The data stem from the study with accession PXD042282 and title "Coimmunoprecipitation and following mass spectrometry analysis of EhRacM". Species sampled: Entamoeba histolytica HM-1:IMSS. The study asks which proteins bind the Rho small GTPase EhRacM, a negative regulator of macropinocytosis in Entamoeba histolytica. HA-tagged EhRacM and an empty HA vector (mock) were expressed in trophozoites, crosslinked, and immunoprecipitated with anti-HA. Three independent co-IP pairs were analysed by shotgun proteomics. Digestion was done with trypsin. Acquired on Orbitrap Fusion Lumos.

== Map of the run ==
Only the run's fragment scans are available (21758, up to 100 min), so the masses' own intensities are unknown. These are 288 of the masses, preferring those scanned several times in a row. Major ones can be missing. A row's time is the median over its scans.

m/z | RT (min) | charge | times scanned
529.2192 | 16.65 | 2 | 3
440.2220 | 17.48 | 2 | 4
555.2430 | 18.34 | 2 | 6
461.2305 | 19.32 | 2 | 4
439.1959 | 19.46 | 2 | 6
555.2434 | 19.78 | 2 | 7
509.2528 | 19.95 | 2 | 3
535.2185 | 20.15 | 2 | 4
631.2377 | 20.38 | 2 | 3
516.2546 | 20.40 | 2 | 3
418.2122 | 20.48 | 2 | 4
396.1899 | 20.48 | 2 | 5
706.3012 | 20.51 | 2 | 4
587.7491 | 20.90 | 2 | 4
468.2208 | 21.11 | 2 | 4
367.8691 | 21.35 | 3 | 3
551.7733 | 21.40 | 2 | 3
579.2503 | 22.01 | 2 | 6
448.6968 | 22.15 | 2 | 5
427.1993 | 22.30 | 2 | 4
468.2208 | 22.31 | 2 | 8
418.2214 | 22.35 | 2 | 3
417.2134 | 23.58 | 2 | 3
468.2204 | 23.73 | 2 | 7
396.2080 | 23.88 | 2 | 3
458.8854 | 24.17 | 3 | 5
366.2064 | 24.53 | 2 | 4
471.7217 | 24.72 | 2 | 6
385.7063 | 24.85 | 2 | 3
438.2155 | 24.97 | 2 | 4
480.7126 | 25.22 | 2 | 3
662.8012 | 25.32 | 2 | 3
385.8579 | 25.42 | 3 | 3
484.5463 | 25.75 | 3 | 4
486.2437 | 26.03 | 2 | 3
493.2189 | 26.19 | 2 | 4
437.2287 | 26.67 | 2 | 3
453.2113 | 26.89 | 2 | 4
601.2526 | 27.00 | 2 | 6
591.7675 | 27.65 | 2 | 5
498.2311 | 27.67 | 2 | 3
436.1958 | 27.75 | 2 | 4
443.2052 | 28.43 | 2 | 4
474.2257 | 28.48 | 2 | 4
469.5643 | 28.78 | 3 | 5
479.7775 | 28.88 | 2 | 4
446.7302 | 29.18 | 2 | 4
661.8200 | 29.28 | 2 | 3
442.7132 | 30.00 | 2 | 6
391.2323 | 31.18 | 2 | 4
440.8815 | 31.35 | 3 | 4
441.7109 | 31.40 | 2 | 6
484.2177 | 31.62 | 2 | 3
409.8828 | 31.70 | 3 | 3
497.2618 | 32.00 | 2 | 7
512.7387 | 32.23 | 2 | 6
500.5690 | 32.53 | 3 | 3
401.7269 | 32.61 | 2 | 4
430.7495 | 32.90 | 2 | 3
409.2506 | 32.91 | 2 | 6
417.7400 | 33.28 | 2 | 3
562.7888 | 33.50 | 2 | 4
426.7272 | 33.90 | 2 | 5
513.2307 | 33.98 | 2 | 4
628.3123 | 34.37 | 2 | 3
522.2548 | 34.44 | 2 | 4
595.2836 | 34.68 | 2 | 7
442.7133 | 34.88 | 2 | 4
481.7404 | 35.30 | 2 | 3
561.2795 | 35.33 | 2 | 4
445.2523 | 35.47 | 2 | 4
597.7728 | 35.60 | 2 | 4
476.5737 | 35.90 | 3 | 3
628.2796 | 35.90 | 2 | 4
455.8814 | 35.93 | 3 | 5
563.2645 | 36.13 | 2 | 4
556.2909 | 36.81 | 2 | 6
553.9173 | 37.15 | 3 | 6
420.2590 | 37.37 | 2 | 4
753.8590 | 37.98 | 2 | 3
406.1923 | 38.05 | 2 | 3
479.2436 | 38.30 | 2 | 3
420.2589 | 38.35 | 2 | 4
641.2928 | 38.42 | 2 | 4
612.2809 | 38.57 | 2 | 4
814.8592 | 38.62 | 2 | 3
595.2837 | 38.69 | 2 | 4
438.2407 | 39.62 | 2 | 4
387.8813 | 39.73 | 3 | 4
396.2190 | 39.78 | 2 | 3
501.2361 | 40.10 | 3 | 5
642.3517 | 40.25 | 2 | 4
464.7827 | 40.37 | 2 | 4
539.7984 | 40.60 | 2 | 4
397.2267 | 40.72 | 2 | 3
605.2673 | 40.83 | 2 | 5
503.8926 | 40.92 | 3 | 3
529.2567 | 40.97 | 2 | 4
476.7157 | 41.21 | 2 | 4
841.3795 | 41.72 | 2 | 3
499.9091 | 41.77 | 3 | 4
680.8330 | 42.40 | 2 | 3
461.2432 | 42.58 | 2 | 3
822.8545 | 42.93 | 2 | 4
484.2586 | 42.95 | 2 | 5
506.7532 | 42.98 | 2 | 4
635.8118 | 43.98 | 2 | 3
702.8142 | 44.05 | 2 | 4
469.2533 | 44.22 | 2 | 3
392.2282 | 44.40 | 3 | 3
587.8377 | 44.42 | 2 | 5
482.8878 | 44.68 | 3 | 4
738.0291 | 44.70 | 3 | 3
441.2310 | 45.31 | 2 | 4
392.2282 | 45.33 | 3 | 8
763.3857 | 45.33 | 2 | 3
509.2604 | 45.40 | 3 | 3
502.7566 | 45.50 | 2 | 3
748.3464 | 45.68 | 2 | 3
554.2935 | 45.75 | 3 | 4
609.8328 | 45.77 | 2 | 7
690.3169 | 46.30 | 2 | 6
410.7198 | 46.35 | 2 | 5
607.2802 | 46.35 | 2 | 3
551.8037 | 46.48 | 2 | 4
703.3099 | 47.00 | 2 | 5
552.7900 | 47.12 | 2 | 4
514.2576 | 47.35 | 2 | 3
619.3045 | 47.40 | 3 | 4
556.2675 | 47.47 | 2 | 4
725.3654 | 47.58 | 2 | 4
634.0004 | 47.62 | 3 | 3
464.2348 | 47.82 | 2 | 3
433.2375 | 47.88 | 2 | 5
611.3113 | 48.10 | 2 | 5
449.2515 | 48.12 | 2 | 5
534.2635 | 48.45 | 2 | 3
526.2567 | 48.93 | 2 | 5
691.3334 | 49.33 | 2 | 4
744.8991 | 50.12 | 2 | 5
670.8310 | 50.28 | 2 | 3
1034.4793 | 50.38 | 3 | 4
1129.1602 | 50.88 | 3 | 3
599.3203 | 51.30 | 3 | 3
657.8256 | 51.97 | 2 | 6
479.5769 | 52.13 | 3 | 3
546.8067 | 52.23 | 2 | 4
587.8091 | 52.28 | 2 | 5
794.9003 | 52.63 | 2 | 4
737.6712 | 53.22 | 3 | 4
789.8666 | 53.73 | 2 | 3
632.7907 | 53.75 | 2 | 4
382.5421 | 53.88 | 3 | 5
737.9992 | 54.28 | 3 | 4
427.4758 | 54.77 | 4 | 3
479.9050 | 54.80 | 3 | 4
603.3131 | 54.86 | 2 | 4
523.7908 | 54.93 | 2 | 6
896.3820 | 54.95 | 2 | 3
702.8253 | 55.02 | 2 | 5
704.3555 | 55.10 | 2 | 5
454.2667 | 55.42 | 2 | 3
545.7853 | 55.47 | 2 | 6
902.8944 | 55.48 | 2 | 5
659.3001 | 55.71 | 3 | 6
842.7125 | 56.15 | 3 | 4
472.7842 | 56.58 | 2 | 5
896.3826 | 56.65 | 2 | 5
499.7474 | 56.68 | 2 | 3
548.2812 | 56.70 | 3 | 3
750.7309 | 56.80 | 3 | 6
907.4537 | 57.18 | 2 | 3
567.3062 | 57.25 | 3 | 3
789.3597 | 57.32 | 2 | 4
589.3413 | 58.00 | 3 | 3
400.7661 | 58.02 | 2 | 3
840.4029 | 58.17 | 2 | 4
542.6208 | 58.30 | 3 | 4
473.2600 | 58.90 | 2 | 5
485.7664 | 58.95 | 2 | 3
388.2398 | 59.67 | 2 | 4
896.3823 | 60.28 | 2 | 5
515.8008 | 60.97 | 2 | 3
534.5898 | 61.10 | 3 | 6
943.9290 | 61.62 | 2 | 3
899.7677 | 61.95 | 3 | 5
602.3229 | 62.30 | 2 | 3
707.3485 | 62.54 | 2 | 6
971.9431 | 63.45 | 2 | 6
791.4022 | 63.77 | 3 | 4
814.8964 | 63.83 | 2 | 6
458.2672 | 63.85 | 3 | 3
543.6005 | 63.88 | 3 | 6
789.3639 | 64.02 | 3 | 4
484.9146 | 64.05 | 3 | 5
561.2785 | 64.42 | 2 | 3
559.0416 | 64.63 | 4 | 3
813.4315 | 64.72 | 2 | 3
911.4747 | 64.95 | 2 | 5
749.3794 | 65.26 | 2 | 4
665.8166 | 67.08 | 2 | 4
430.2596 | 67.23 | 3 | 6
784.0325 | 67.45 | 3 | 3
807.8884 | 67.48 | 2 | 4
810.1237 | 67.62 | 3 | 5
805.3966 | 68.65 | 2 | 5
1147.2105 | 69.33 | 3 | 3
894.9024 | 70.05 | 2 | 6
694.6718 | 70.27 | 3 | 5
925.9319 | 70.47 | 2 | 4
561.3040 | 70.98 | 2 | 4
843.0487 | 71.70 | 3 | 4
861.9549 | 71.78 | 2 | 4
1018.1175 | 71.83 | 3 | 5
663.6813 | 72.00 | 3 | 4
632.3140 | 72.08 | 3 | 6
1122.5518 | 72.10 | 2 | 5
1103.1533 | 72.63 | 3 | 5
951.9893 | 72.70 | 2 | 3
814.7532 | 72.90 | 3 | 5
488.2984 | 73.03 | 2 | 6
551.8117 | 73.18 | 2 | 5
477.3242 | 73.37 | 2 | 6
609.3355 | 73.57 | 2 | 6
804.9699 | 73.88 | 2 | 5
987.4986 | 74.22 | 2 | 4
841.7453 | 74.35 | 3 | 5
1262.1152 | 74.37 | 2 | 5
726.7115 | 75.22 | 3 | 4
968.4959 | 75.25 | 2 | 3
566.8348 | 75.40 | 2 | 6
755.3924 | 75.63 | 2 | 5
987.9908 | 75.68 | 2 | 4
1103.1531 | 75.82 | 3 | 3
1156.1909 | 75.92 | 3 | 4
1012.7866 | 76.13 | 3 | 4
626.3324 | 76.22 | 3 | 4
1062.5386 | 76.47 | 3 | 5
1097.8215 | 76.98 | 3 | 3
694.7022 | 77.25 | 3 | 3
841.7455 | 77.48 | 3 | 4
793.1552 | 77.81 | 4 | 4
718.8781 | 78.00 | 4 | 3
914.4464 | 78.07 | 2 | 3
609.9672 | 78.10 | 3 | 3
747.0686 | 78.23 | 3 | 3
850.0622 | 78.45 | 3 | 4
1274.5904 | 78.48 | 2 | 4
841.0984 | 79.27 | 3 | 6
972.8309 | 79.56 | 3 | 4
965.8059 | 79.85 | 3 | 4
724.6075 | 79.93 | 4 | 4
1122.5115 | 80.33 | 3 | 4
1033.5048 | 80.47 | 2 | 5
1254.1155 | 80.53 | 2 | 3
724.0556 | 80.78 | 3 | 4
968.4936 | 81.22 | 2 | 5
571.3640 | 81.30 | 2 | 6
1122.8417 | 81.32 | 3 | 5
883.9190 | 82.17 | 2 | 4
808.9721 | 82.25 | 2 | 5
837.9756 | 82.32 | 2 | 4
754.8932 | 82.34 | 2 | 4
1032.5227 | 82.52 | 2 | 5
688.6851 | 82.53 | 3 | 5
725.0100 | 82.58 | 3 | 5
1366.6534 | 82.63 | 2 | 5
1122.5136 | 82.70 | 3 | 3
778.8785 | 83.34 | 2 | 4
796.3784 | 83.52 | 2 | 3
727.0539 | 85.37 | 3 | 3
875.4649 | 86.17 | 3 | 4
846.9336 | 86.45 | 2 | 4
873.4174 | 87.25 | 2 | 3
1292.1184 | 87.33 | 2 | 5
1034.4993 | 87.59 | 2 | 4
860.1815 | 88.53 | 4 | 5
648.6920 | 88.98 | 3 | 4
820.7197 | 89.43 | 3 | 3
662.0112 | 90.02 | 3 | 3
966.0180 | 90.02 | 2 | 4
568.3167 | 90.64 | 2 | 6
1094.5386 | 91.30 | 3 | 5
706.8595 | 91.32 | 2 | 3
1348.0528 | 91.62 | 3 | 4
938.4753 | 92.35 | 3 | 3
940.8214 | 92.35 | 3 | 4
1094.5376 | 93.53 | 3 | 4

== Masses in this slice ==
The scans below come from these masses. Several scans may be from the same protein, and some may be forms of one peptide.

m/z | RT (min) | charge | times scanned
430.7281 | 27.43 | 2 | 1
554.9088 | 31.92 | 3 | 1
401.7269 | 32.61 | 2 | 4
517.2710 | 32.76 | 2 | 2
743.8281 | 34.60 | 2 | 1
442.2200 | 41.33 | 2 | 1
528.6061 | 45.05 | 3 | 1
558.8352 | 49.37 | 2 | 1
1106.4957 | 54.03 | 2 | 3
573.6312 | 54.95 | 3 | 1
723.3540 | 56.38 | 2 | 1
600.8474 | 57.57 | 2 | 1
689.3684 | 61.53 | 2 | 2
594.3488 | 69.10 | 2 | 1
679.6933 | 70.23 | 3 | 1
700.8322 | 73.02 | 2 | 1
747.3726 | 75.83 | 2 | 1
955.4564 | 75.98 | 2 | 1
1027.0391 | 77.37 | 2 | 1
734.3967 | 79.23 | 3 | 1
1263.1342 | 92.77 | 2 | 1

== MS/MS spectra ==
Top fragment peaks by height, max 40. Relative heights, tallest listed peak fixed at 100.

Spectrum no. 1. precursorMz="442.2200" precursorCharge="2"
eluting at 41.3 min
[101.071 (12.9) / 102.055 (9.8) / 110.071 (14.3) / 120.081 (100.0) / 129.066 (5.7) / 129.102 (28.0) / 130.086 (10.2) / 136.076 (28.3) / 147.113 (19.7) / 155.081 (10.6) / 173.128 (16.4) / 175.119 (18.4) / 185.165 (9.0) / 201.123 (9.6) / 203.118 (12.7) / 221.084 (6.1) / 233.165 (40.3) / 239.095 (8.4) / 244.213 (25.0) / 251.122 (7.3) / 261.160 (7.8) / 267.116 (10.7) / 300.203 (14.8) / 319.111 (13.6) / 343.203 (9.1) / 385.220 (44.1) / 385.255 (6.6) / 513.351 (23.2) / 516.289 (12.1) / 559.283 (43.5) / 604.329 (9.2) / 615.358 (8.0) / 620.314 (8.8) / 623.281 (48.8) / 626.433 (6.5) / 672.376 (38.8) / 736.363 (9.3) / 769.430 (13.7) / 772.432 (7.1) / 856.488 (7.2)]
Interpreted peaks: 120.081 F immonium | 175.119 y1+ | 233.165 a2+ | 261.160 b2+ | 559.283 y5-CH4SO+ | 623.281 y5+ | 736.363 y6+
Top hit: FLSVM(+15.99)DR (prob. 95%)

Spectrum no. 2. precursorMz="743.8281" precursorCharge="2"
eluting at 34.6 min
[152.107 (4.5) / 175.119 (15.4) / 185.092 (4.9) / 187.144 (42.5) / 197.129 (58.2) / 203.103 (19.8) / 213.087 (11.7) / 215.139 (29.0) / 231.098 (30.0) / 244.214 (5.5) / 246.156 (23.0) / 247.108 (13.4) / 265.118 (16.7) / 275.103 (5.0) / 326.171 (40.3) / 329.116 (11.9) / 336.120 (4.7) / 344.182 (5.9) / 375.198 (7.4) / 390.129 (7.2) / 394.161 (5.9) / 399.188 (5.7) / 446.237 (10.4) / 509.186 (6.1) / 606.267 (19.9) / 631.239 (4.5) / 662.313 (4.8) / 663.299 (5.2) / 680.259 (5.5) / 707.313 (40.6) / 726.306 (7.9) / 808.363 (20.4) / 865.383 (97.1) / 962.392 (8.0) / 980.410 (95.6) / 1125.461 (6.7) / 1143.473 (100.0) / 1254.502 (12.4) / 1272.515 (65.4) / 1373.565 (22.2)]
Interpreted peaks: 175.119 y1+ | 185.092 int. TT-H2O | 187.144 a2+ | 197.129 b2-H2O+ | 203.103 int. TT | 213.087 int. TE-H2O | 215.139 b2+ | 231.098 int. TE | 246.156 y2+ | 326.171 b3-H2O+ | 336.120 int. YDG | 344.182 b3+ | 375.198 y3+ | 394.161 int. TEY | 446.237 y4+ | 509.186 int. TEYD | 606.267 y5+ | 707.313 y6+ | 808.363 y7+ | 865.383 y8+ | 962.392 y9-H2O+ | 980.410 y9+ | 1125.461 y10-H2O+ | 1143.473 y10+ | 1254.502 y11-H2O+ | 1272.515 y11+ | 1373.565 y12+
Top hit: ITEYDGTTC(+57.02)AEAR (prob. 99%)

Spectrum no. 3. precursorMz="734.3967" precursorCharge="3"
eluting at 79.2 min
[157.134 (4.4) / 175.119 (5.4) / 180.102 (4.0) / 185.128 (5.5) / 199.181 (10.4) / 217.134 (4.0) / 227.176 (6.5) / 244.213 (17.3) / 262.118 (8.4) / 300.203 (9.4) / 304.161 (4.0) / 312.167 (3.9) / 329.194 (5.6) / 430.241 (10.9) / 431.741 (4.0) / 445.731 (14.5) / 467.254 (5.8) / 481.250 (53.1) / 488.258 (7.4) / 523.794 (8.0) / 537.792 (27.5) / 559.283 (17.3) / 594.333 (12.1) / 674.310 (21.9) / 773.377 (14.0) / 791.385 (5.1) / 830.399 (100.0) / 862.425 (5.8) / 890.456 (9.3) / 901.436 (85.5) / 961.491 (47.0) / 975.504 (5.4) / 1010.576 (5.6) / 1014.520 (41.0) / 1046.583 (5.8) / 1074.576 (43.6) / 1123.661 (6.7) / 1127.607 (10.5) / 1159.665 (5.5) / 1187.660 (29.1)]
Interpreted peaks: 157.134 int. AL-CO | 175.119 y1+ | 185.128 int. AL | 199.181 int. LL-CO | 227.176 int. LL | 312.167 y3-NH3+ | 329.194 y3+ | 430.241 y4+ | 445.731 b8++ | 481.250 b9++ | 488.258 int. SRPF | 537.792 b10++ | 559.283 y5+ | 594.333 b11++ | 674.310 y6+ | 773.377 y7+ | 791.385 b7+ | 830.399 y8+ | 890.456 b8+ | 901.436 y9+ | 961.491 b9+ | 1010.576 b10-CH4SO+ | 1014.520 y10+ | 1046.583 a10+ | 1074.576 b10+ | 1123.661 b11-CH4SO+ | 1127.607 y11+ | 1159.665 a11+ | 1187.660 b11+
Top hit: VM(+15.99)SRPFGVALLIAGVDETGPR (prob. 99%)

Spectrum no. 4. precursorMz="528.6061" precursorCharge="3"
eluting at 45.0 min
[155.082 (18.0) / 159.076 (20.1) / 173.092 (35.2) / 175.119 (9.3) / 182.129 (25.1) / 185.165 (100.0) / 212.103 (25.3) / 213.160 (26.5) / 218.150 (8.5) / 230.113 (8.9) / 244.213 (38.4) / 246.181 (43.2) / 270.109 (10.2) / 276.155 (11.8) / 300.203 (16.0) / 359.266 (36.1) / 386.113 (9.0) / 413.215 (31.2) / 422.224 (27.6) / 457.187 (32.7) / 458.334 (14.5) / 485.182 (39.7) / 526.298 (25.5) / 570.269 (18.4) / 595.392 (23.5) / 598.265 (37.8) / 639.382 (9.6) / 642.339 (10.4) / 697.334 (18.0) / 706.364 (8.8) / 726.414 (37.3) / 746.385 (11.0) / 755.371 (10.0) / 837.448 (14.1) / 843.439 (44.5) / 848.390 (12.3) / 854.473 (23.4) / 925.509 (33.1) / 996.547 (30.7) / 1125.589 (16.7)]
Interpreted peaks: 155.082 b2-H2O+ | 173.092 b2+ | 212.103 b3-H2O+ | 230.113 b3+ | 276.155 y2+ | 413.215 y3+ | 526.298 y4+ | 639.382 y5+ | 642.339 y12++ | 706.364 y14++ | 726.414 y6+ | 837.448 y7-NH3+ | 854.473 y7+ | 925.509 y8+ | 996.547 y9+ | 1125.589 y10+
Top hit: ATGAGTEAAQSILHEK (prob. 99%)

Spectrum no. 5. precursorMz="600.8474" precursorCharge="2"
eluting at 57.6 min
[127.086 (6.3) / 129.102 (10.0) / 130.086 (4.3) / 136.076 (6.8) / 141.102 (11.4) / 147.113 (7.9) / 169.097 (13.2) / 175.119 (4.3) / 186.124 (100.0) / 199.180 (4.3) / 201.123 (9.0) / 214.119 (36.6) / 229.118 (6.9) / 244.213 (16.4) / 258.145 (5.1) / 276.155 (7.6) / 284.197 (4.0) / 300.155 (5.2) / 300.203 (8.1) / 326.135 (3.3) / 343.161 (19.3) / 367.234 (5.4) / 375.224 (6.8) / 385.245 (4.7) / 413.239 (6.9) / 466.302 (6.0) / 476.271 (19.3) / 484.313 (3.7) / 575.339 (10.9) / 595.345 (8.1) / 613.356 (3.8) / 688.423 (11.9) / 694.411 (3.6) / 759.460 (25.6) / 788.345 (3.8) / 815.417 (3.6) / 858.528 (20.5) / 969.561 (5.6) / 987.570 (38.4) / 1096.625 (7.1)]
Interpreted peaks: 129.102 y1-H2O+ | 130.086 y1-NH3+ | 147.113 y1+ | 186.124 a2+ | 201.123 int. VT | 214.119 b2+ | 229.118 int. VE | 258.145 y2-H2O+ | 276.155 y2+ | 284.197 int. VAL | 300.155 int. EVA | 326.135 b3-NH3+ | 343.161 b3+ | 375.224 y3+ | 385.245 int. ALVT | 413.239 int. EVAL | 476.271 y4+ | 575.339 y5+ | 688.423 y6+ | 759.460 y7+ | 858.528 y8+ | 969.561 y9-H2O+ | 987.570 y9+
Top hit: NVEVALVTVEK (prob. 99%)

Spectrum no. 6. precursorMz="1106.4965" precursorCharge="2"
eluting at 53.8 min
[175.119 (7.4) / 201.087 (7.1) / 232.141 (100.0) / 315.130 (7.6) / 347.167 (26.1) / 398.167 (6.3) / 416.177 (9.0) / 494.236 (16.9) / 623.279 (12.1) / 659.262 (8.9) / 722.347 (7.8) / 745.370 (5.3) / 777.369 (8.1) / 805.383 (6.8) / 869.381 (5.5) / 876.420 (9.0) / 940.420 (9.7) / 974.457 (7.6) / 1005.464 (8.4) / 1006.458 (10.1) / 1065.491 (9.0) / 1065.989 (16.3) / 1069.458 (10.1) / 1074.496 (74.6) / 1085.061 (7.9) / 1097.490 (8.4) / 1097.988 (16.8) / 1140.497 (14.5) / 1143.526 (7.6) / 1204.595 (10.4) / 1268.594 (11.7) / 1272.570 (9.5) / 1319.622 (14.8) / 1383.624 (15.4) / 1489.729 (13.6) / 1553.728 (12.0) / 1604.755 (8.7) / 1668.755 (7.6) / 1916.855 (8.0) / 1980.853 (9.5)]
Interpreted peaks: 175.119 y1+ | 201.087 b2+ | 232.141 y2+ | 315.130 b3+ | 398.167 b4-H2O+ | 416.177 b4+ | 659.262 b6+ | 940.420 y17-NH3++ | 1097.490 parent-NH3++ | 1097.988 parent-NH3++ isotope | 1143.526 b11+ | 1272.570 b12+
Top hit: AENTQDGIDKAEAM(+15.99)VEFNGR at M+1 (prob. 80%)

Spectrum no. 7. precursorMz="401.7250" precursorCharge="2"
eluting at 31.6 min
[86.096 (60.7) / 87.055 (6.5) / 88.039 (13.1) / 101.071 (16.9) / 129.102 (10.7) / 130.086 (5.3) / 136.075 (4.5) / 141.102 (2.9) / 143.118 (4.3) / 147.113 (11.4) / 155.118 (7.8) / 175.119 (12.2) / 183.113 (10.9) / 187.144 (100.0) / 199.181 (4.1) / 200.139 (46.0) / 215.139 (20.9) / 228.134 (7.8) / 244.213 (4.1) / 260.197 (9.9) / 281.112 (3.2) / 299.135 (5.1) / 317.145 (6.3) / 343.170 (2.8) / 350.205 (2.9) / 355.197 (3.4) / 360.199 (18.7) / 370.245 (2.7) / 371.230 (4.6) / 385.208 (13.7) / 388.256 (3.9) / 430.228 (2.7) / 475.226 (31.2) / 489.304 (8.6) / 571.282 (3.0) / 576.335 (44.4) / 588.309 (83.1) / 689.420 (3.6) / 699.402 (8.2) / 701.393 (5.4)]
Interpreted peaks: 86.096 L/I immonium | 87.055 N immonium | 88.039 D immonium | 175.119 y1+ | 187.144 a2+ | 215.139 b2+ | 343.170 y3-NH3+ | 360.199 y3+ | 475.226 y4+ | 571.282 y5-NH3+ | 588.309 y5+ | 701.393 y6+
Top hit: TLIDNAR (prob. 99%)
Apparently also in the isolation window: NLSTQLK [z=2] - 147.113 y1+ | 228.134 b2+ | 260.197 y2+ | 388.256 y3+ | 489.304 y4+ | 576.335 y5+ | 689.420 y6+

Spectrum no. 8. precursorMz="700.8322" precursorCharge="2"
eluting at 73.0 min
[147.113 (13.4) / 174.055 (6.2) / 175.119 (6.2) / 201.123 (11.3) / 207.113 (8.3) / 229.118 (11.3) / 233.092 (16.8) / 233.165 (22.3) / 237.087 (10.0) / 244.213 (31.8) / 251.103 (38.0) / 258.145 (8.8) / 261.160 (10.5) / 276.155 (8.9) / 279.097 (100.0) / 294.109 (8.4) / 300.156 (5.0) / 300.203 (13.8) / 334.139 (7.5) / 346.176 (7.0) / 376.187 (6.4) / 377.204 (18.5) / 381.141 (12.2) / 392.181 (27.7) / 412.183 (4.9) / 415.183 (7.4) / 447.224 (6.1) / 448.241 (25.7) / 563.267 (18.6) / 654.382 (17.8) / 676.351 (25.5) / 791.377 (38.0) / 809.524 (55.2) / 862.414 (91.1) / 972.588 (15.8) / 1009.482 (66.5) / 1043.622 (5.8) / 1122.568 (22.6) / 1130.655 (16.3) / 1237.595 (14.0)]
Interpreted peaks: 147.113 y1+ | 201.123 int. DL-CO | 229.118 int. DL | 233.165 int. LF-CO | 251.103 a2+ | 258.145 y2-H2O+ | 261.160 int. LF | 276.155 y2+ | 279.097 b2+ | 300.156 int. ADL | 334.139 int. FAD | 376.187 int. DLF | 377.204 y3+ | 392.181 b3+ | 415.183 int. ADLD | 447.224 int. DLFA | 448.241 y4+ | 563.267 y5+ | 676.351 y6+ | 791.377 y7+ | 862.414 y8+ | 1009.482 y9+ | 1122.568 y10+ | 1237.595 y11+
Top hit: YDLFADLDATEK (prob. 99%)
Apparently also in the isolation window: DGVSAYPTILPIR [z=2] - 175.119 y1+ | 809.524 y7+ | 972.588 y8+ | 1043.622 y9+ | 1130.655 y10+

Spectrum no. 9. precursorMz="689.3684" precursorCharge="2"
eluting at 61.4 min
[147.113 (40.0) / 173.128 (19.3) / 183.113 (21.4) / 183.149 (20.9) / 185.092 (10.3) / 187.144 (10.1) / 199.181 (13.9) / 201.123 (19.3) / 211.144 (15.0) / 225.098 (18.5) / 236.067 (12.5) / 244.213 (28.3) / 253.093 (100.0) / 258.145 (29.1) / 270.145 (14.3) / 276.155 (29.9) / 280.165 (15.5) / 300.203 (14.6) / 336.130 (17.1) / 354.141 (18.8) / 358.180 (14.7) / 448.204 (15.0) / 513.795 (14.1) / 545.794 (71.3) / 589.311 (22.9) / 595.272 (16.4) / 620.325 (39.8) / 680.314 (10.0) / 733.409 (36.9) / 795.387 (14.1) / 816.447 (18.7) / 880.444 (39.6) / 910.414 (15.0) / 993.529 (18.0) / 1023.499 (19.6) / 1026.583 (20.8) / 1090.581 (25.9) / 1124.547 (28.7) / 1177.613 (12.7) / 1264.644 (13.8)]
Interpreted peaks: 147.113 y1+ | 173.128 a2+ | 183.113 b2-H2O+ | 183.149 int. PL-CO | 185.092 int. SP | 201.123 b2+ | 211.144 int. PL | 258.145 y2-H2O+ | 270.145 b3-H2O+ | 276.155 y2+ | 358.180 int. PLM(+15.99) | 513.795 y10-CH4SO++ | 545.794 y10++ | 589.311 y11++ | 620.325 y6+ | 733.409 y7+ | 816.447 y8-CH4SO+ | 880.444 y8+ | 993.529 y9+ | 1026.583 y10-CH4SO+ | 1090.581 y10+ | 1177.613 y11+ | 1264.644 y12+
Top hit: ISSPLM(+15.99)LGSSIEK (prob. 99%)
Apparently also in the isolation window: DHTLDSLFGDEK [z=2] - 253.093 b2+ | 354.141 b3+ | 448.204 y4+ | 595.272 y5+ | 795.387 y7+ | 910.414 y8+ | 1023.499 y9+ | 1124.547 y10+

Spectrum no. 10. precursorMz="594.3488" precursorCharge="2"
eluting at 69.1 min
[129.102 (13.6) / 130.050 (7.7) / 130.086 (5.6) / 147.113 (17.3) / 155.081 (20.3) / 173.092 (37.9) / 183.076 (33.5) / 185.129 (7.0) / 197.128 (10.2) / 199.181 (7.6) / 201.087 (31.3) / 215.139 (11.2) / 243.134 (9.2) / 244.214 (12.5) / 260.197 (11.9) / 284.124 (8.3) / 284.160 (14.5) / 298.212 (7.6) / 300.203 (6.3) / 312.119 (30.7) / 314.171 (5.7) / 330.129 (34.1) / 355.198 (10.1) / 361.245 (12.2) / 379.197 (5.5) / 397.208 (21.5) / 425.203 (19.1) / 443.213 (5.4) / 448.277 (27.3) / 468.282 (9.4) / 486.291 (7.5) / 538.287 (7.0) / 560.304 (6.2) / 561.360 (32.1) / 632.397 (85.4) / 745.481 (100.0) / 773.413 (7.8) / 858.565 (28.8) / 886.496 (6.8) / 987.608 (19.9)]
Interpreted peaks: 129.102 y1-H2O+ | 130.086 y1-NH3+ | 147.113 y1+ | 173.092 a2+ | 183.076 b2-H2O+ | 185.129 int. LA | 197.128 int. TL-H2O | 201.087 b2+ | 215.139 int. TL | 243.134 int. EI | 260.197 y2+ | 298.212 int. ILA | 312.119 b3-H2O+ | 314.171 int. AEI | 330.129 b3+ | 361.245 y3+ | 425.203 b4-H2O+ | 443.213 b4+ | 448.277 y4+ | 538.287 b5-H2O+ | 561.360 y5+ | 632.397 y6+ | 745.481 y7+ | 858.565 y8+ | 987.608 y9+
Top hit: EAEILALSTLK (prob. 99%)

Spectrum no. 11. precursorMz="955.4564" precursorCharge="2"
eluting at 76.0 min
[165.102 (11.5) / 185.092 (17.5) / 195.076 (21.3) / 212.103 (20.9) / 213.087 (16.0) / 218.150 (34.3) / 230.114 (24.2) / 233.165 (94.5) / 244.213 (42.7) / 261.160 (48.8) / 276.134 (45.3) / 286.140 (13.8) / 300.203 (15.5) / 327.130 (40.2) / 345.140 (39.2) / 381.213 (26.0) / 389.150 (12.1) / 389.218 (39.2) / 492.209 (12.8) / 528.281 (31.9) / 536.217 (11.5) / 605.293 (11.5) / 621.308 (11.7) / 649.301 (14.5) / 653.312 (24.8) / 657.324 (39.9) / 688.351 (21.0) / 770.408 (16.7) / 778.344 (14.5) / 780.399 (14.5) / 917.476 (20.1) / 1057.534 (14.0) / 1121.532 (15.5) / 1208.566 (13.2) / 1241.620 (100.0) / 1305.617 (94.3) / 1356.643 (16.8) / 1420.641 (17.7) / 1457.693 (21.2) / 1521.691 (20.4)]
Interpreted peaks: 185.092 int. PS | 212.103 int. QT-H2O | 213.087 int. DP | 218.150 y2+ | 230.114 int. QT | 233.165 a2+ | 261.160 b2+ | 276.134 int. FQ | 327.130 int. QTD-H2O | 345.140 int. QTD | 381.213 y3+ | 389.150 int. PSGM(+15.99) | 389.218 b3+ | 492.209 int. FQTD | 528.281 y4+ | 536.217 int. PSGM(+15.99)F | 605.293 b5+ | 649.301 int. PSGM(+15.99)FI | 653.312 y11++ | 657.324 y5+ | 770.408 y6+ | 917.476 y7+ | 1057.534 y9-CH4SO+ | 1121.532 y9+ | 1208.566 y10+ | 1241.620 y11-CH4SO+ | 1305.617 y11+ | 1356.643 y12-CH4SO+ | 1420.641 y12+ | 1457.693 y13-CH4SO+ | 1521.691 y13+
Top hit: LFQTDPSGM(+15.99)FIEFYAK (prob. 99%)

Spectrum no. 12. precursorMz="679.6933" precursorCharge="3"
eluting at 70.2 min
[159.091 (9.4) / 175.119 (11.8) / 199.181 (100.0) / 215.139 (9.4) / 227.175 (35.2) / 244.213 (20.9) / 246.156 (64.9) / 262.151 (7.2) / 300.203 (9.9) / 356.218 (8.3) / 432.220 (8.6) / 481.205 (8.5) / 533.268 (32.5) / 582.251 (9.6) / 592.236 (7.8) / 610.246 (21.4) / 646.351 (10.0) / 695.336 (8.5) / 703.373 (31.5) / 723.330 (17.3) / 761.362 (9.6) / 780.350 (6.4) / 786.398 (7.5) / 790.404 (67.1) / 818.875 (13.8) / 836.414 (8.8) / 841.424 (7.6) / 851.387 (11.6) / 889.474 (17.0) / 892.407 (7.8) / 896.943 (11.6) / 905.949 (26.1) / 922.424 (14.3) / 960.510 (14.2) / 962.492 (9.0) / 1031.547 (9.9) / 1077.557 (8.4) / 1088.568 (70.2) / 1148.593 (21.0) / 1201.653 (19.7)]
Interpreted peaks: 175.119 y1+ | 199.181 a2+ | 215.139 int. LT | 227.175 b2+ | 246.156 y2+ | 356.218 b3+ | 432.220 y4+ | 481.205 int. IDDH | 533.268 y5+ | 646.351 y6+ | 703.373 y7+ | 790.404 y8+ | 836.414 b7+ | 841.424 y17++ | 889.474 y9+ | 896.943 y18-H2O++ | 905.949 y18++ | 960.510 y10+ | 962.492 y19++ | 1031.547 y11+ | 1077.557 b10+ | 1088.568 y12+ | 1148.593 b11+ | 1201.653 y13+
Top hit: IIEIDDHIGAAVSGLTADAR (prob. 99%)

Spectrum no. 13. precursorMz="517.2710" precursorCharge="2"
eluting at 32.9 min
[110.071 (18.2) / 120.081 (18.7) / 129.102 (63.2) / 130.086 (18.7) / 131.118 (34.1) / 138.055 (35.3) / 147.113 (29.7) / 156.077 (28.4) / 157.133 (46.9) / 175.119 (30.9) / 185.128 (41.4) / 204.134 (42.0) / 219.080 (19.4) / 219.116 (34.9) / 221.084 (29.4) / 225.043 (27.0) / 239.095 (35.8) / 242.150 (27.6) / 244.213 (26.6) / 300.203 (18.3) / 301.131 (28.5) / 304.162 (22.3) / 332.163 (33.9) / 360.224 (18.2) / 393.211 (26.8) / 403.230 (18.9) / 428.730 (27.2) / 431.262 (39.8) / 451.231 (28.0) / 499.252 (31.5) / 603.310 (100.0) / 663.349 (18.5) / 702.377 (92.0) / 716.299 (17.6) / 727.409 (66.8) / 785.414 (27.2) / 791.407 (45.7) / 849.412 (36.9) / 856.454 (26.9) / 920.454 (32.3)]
Interpreted peaks: 129.102 y1-H2O+ | 130.086 y1-NH3+ | 147.113 y1+ | 157.133 a2+ | 185.128 b2+ | 204.134 y2+ | 332.163 b3+ | 360.224 y4+ | 431.262 y5+ | 603.310 y7+ | 702.377 y8+ | 785.414 y9-CH4SO+ | 849.412 y9+ | 856.454 y10-CH4SO+ | 920.454 y10+
Top hit: IAM(+15.99)VGDAGVGK (prob. 99%)

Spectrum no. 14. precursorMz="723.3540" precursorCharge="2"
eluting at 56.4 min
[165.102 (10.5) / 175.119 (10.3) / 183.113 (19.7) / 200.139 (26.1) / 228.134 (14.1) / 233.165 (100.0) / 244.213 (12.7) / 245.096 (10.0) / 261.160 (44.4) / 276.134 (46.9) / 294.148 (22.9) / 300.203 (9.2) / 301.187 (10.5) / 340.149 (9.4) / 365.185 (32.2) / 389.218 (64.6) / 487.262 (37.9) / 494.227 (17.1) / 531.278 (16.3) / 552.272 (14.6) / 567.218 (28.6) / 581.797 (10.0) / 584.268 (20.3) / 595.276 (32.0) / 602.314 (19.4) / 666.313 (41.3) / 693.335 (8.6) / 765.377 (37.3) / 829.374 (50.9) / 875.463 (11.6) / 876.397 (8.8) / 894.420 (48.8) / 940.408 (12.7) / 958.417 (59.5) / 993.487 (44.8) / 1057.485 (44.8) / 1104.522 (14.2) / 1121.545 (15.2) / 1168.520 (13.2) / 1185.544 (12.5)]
Interpreted peaks: 200.139 int. QV-CO | 228.134 int. QV | 233.165 a2+ | 261.160 b2+ | 276.134 int. FQ | 294.148 y2+ | 301.187 y3-CH4SO+ | 365.185 y3+ | 389.218 b3+ | 494.227 y4+ | 531.278 y5-CH4SO+ | 584.268 y10-H2O++ | 595.276 y5+ | 602.314 y6-CH4SO+ | 666.313 y6+ | 765.377 y7-CH4SO+ | 829.374 y7+ | 894.420 y8-CH4SO+ | 940.408 y8-H2O+ | 958.417 y8+ | 993.487 y9-CH4SO+ | 1057.485 y9+ | 1121.545 y10-CH4SO+ | 1168.520 y10-NH3+ | 1185.544 y10+
Top hit: LFQVEYATEAM(+15.99)K (prob. 99%)

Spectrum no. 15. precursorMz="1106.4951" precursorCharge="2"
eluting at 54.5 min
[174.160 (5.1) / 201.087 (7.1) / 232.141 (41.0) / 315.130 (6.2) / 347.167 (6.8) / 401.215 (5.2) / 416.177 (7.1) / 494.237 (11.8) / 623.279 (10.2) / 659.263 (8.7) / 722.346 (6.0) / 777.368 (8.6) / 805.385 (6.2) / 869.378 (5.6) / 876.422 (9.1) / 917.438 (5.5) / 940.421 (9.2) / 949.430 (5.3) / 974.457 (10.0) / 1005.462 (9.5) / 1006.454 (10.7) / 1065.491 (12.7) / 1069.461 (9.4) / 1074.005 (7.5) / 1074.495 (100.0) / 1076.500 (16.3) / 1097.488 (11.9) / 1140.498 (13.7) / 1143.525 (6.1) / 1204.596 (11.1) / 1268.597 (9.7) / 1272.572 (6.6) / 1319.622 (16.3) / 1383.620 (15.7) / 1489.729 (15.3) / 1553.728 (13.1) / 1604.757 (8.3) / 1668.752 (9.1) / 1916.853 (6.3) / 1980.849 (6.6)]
Interpreted peaks: 201.087 b2+ | 232.141 y2+ | 315.130 b3+ | 416.177 b4+ | 659.263 b6+ | 940.421 y17-NH3++ | 1074.005 parent-CH4SO++ | 1097.488 parent-NH3++ | 1143.525 b11+ | 1272.572 b12+
Top hit: AENTQDGIDKAEAM(+15.99)VEFNGR at M+1 (prob. 40%) / (+42.01)-FMTKNENDHGVNTFSSEGR (prob. 15%)
More than one sequence is compatible with the scan.

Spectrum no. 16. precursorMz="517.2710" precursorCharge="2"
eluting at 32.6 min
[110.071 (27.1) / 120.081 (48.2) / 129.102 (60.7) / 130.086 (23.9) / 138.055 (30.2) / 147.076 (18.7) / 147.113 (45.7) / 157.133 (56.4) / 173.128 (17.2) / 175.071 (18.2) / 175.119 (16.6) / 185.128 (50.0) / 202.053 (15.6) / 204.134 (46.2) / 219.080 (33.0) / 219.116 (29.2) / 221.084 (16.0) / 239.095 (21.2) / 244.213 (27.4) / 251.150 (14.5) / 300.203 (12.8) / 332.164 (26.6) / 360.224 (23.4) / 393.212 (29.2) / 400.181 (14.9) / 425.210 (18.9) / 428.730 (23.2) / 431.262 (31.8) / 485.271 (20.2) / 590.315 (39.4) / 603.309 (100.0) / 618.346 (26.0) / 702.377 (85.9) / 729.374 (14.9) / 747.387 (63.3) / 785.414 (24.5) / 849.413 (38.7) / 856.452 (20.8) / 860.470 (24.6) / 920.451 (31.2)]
The same precursor as scan 13 and at about the same time. Recurring here: that scan's y1+, y2+, y4+, y5+, y7+, y8+, y9+ and y10+.
Interpreted peaks: 129.102 y1-H2O+ | 130.086 y1-NH3+ | 147.113 y1+ | 157.133 a2+ | 185.128 b2+ | 204.134 y2+ | 219.080 int. AM(+15.99) | 332.164 b3+ | 360.224 y4+ | 393.212 y9-CH4SO++ | 425.210 y9++ | 431.262 y5+ | 485.271 parent-CH4SO++ | 603.309 y7+ | 702.377 y8+ | 785.414 y9-CH4SO+ | 849.413 y9+ | 856.452 y10-CH4SO+ | 920.451 y10+
Top hit: IAM(+15.99)VGDAGVGK (prob. 99%)

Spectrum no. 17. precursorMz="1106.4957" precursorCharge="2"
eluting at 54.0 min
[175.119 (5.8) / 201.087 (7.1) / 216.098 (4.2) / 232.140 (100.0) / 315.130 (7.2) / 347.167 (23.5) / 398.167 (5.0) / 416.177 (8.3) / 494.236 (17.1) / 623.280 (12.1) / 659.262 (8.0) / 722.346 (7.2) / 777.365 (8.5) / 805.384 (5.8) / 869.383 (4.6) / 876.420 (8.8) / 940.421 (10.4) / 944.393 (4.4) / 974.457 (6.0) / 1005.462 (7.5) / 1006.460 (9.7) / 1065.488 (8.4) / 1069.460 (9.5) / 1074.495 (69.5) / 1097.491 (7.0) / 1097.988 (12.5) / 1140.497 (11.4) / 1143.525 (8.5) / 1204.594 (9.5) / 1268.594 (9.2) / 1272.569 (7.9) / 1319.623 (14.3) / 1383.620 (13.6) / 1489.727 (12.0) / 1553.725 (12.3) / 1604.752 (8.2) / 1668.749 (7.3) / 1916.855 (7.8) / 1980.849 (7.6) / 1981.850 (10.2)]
Interpreted peaks: 175.119 y1+ | 201.087 b2+ | 232.140 y2+ | 315.130 b3+ | 398.167 b4-H2O+ | 416.177 b4+ | 659.262 b6+ | 940.421 y17-NH3++ | 944.393 b9+ | 1097.491 parent-NH3++ | 1097.988 parent-NH3++ isotope | 1143.525 b11+ | 1272.569 b12+
Top hit: AENTQDGIDKAEAM(+15.99)VEFNGR at M+1 (prob. 85%)

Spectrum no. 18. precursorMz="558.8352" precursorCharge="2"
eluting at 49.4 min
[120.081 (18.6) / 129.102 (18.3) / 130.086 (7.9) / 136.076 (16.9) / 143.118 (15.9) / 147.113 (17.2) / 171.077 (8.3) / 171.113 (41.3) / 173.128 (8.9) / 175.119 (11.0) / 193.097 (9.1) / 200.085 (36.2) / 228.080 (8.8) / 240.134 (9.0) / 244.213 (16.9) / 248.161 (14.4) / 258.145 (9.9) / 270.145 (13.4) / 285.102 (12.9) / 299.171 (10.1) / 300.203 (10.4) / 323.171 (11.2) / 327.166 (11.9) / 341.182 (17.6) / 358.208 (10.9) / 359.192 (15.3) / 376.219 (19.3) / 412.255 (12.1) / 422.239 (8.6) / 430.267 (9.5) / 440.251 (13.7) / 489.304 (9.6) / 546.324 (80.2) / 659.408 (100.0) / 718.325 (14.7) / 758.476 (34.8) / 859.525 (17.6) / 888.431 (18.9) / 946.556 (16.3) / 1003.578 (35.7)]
Interpreted peaks: 129.102 y1-H2O+ | 130.086 y1-NH3+ | 143.118 a2+ | 147.113 y1+ | 171.113 b2+ | 240.134 b3-H2O+ | 248.161 y2+ | 258.145 b3+ | 299.171 int. GIQ | 341.182 b4-H2O+ | 358.208 y3-H2O+ | 359.192 b4+ | 376.219 y3+ | 412.255 int. IGIQ | 430.267 y8++ | 440.251 b5-H2O+ | 489.304 y4+ | 546.324 y5+ | 659.408 y6+ | 758.476 y7+ | 859.525 y8+ | 946.556 y9+ | 1003.578 y10+
Top hit: LGSTVIGIQTK (prob. 99%)

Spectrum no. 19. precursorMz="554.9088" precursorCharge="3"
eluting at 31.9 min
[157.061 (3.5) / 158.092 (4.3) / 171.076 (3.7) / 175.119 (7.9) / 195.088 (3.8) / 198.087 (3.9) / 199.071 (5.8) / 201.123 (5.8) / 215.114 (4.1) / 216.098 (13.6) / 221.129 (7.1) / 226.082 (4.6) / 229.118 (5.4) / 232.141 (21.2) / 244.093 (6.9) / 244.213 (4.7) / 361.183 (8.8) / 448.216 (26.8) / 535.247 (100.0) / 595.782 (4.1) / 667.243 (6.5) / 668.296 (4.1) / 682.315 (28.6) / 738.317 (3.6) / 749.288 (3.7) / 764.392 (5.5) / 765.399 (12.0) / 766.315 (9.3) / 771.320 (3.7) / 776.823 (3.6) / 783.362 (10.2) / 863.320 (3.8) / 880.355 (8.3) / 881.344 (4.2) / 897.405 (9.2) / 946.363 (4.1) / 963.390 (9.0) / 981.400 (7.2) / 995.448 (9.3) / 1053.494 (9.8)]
Interpreted peaks: 158.092 y1-NH3+ | 175.119 y1+ | 195.088 int. HG | 215.114 y2-NH3+ | 216.098 a2+ | 226.082 b2-H2O+ | 232.141 y2+ | 244.093 b2+ | 361.183 y3+ | 448.216 y4+ | 535.247 y5+ | 595.782 y11++ | 667.243 b6+ | 682.315 y6+ | 738.317 a7+ | 749.288 b7-NH3+ | 766.315 b7+ | 783.362 y7+ | 863.320 b8-NH3+ | 880.355 b8+ | 897.405 y8+ | 963.390 b9-H2O+ | 981.400 b9+ | 1053.494 y10+
Top hit: NENDHGVNTFSSEGR (prob. 99%)

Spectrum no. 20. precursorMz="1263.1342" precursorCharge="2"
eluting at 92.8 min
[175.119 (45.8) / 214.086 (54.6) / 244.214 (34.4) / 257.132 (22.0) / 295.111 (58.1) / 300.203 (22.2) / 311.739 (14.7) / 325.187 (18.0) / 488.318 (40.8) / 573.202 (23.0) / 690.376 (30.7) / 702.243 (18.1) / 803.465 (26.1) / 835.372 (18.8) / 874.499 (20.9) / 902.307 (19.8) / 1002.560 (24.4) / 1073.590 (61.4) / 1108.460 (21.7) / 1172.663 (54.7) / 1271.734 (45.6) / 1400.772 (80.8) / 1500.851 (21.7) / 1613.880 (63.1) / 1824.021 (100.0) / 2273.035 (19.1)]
Interpreted peaks: 175.119 y1+ | 295.111 b2+ | 325.187 int. PIN | 488.318 y4+ | 573.202 b4+ | 690.376 y6+ | 702.243 b5+ | 803.465 y7+ | 874.499 y8+ | 1002.560 y9+ | 1073.590 y10+ | 1108.460 b9-NH3+ | 1172.663 y11+ | 1271.734 y12+ | 1400.772 y13+ | 1613.880 y15+ | 1824.021 y17+
Top hit: FM(+15.99)YDEPINVEVVAQAISDLSLR (prob. 99%)

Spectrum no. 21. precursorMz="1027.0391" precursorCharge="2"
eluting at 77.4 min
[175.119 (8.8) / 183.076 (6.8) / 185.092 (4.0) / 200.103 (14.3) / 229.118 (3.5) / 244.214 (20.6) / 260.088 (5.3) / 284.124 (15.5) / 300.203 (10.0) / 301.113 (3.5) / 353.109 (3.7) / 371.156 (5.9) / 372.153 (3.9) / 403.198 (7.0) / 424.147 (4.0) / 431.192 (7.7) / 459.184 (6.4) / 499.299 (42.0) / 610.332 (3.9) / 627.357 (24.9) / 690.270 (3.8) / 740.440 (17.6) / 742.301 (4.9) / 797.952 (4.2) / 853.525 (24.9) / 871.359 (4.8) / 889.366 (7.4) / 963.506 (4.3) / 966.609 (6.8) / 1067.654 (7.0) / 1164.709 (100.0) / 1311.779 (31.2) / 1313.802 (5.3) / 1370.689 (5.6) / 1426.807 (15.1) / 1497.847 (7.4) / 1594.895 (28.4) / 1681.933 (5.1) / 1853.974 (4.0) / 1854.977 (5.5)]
Interpreted peaks: 175.119 y1+ | 183.076 b2-NH3+ | 185.092 int. SP | 200.103 b2+ | 260.088 int. GDS | 284.124 int. PAD | 301.113 int. QGD | 371.156 int. DSPA | 372.153 b4+ | 431.192 a5+ | 459.184 b5+ | 499.299 y4+ | 610.332 y5-NH3+ | 627.357 y5+ | 740.440 y6+ | 742.301 b8+ | 797.952 y14++ | 853.525 y7+ | 871.359 b9-H2O+ | 889.366 b9+ | 966.609 y8+ | 1067.654 y9+ | 1164.709 y10+ | 1311.779 y11+ | 1426.807 y12+ | 1497.847 y13+ | 1594.895 y14+ | 1681.933 y15+ | 1853.974 y17+ | 1854.977 y17+ isotope
Top hit: AQGDSPADFPTLLIQPVQR (prob. 99%)

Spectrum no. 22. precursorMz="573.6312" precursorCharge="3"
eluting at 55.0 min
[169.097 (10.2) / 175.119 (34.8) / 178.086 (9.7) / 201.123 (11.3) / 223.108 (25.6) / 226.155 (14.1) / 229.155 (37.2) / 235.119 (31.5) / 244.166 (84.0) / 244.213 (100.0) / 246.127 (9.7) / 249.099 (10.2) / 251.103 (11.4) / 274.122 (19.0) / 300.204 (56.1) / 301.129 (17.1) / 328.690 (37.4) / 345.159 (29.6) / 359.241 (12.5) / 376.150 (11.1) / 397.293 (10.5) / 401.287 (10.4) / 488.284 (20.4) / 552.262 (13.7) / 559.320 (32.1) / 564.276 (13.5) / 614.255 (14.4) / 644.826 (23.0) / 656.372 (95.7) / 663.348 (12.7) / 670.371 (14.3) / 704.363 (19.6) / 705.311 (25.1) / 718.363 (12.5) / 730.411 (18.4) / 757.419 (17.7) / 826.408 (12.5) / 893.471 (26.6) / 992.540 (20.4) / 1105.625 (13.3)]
Interpreted peaks: 223.108 a2+ | 226.155 y2-H2O+ | 244.166 y2+ | 251.103 b2+ | 614.255 b5+ | 670.371 y12++ | 730.411 y7+ | 826.408 b7+ | 893.471 y8+ | 992.540 y9+ | 1105.625 y10+
Top hit: YSEPHLVYSASQIPK (prob. 99%)

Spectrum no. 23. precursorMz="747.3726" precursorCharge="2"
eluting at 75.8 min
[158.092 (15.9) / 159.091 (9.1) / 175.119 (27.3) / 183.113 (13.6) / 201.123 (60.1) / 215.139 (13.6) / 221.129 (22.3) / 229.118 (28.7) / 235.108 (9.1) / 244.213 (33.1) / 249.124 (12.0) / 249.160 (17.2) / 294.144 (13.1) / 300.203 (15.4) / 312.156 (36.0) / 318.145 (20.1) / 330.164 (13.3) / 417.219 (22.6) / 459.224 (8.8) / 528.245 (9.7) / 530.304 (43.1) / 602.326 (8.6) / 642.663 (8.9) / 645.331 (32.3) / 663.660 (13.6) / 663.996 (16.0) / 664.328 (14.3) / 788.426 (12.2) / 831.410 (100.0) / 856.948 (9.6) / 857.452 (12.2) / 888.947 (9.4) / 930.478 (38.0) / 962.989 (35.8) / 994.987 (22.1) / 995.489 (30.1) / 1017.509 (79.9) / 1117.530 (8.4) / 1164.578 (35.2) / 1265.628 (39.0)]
Interpreted peaks: 158.092 y1-NH3+ | 159.091 W immonium | 175.119 y1+ | 201.123 a2+ | 221.129 int. TF-CO | 229.118 b2+ | 235.108 int. FS | 249.124 int. TF | 312.156 b3-H2O+ | 330.164 b3+ | 417.219 y4+ | 459.224 b4-H2O+ | 530.304 y5+ | 645.331 y6+ | 831.410 y7+ | 930.478 y8+ | 1017.509 y9+ | 1164.578 y10+ | 1265.628 y11+
Top hit: EVTFSVWDLGGQR (prob. 99%)

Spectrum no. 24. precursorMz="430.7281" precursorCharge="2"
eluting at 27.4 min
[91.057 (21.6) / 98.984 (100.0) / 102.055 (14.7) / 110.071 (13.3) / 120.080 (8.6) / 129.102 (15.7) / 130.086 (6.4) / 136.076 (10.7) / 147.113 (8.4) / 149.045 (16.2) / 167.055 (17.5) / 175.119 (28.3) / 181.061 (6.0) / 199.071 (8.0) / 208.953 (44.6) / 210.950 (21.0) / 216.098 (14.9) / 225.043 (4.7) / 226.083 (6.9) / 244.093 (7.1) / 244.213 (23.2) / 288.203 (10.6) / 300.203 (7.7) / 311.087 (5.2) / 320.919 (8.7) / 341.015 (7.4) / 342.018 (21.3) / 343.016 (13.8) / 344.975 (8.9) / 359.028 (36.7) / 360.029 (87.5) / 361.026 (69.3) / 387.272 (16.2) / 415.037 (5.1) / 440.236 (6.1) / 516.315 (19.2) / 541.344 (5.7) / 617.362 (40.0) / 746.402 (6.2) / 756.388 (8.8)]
Interpreted peaks: 102.055 E immonium | 175.119 y1+ | 216.098 a2+ | 226.083 b2-H2O+ | 244.093 b2+ | 288.203 y2+ | 387.272 y3+ | 516.315 y4+ | 617.362 y5+ | 746.402 y6+
Top hit: NETEVIR (prob. 99%)

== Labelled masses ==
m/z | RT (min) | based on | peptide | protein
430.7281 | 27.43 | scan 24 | NETEVIR | Rho guanine nucleotide exchange factor, putative (C4LZQ9)
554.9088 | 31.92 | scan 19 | NENDHGVNTFSSEGR | EHI_004760
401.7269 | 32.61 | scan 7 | TLIDNAR | EHI_004760
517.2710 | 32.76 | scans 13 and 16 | IAM(+15.99)VGDAGVGK | Cell cycle-associated GTPase, putative (C4M1V0)
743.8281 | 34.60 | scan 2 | ITEYDGTTC(+57.02)AEAR | Uncharacterized protein (C4M0D3)
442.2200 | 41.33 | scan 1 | FLSVM(+15.99)DR | Rho guanine nucleotide exchange factor, putative (C4LZQ9)
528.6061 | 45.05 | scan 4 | ATGAGTEAAQSILHEK | EHI_004760
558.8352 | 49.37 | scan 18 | LGSTVIGIQTK | EHI_004760
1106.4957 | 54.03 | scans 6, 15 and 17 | AENTQDGIDKAEAM(+15.99)VEFNGR at M+1 | ADH2
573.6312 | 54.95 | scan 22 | YSEPHLVYSASQIPK | Uncharacterized protein (C4M0D3)
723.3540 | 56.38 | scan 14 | LFQVEYATEAM(+15.99)K | EHI_004760
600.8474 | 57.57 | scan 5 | NVEVALVTVEK | EHI_004760
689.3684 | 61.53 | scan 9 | ISSPLM(+15.99)LGSSIEK | EHI_004760
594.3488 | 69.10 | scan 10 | EAEILALSTLK | EHI_004760
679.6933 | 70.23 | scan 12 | IIEIDDHIGAAVSGLTADAR | EHI_004760
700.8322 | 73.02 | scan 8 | YDLFADLDATEK | Cell cycle-associated GTPase, putative (C4M1V0)
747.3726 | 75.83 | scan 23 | EVTFSVWDLGGQR | Cell cycle-associated GTPase, putative (C4M1V0)
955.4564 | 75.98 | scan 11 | LFQTDPSGM(+15.99)FIEFYAK | EHI_004760
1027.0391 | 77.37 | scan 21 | AQGDSPADFPTLLIQPVQR | Rho guanine nucleotide exchange factor, putative (C4LZQ9)
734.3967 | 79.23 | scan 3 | VM(+15.99)SRPFGVALLIAGVDETGPR | EHI_004760
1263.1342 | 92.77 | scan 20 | FM(+15.99)YDEPINVEVVAQAISDLSLR | EHI_004760

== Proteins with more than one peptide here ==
- Scans 1, 21 and 24: 3 peptides of Rho guanine nucleotide exchange factor, putative (EHI_038870, C4LZQ9). These scans cover residues 24-30, 141-147 and 424-442 of its 618 residues.
- Scans 2 and 22: 2 peptides of Uncharacterized protein (EHI_064670, C4M0D3). These scans cover residues 101-115 and 155-167 of its 224 residues.
- Scans 3, 4, 5, 7, 9, 10, 11, 12, 14, 18, 19 and 20: 12 peptides of Proteasome subunit alpha type-5 (EHI_004760, Q94561). These scans cover residues 6-43, 54-93, 101-122, 132-184, 193-203 and 214-224 of its 247 residues.
- Scans 8, 13, 16 and 23: 3 peptides of Cell cycle-associated GTPase, putative (EHI_027640, C4M1V0). These scans cover residues 8-18, 53-65 and 119-130 of its 189 residues.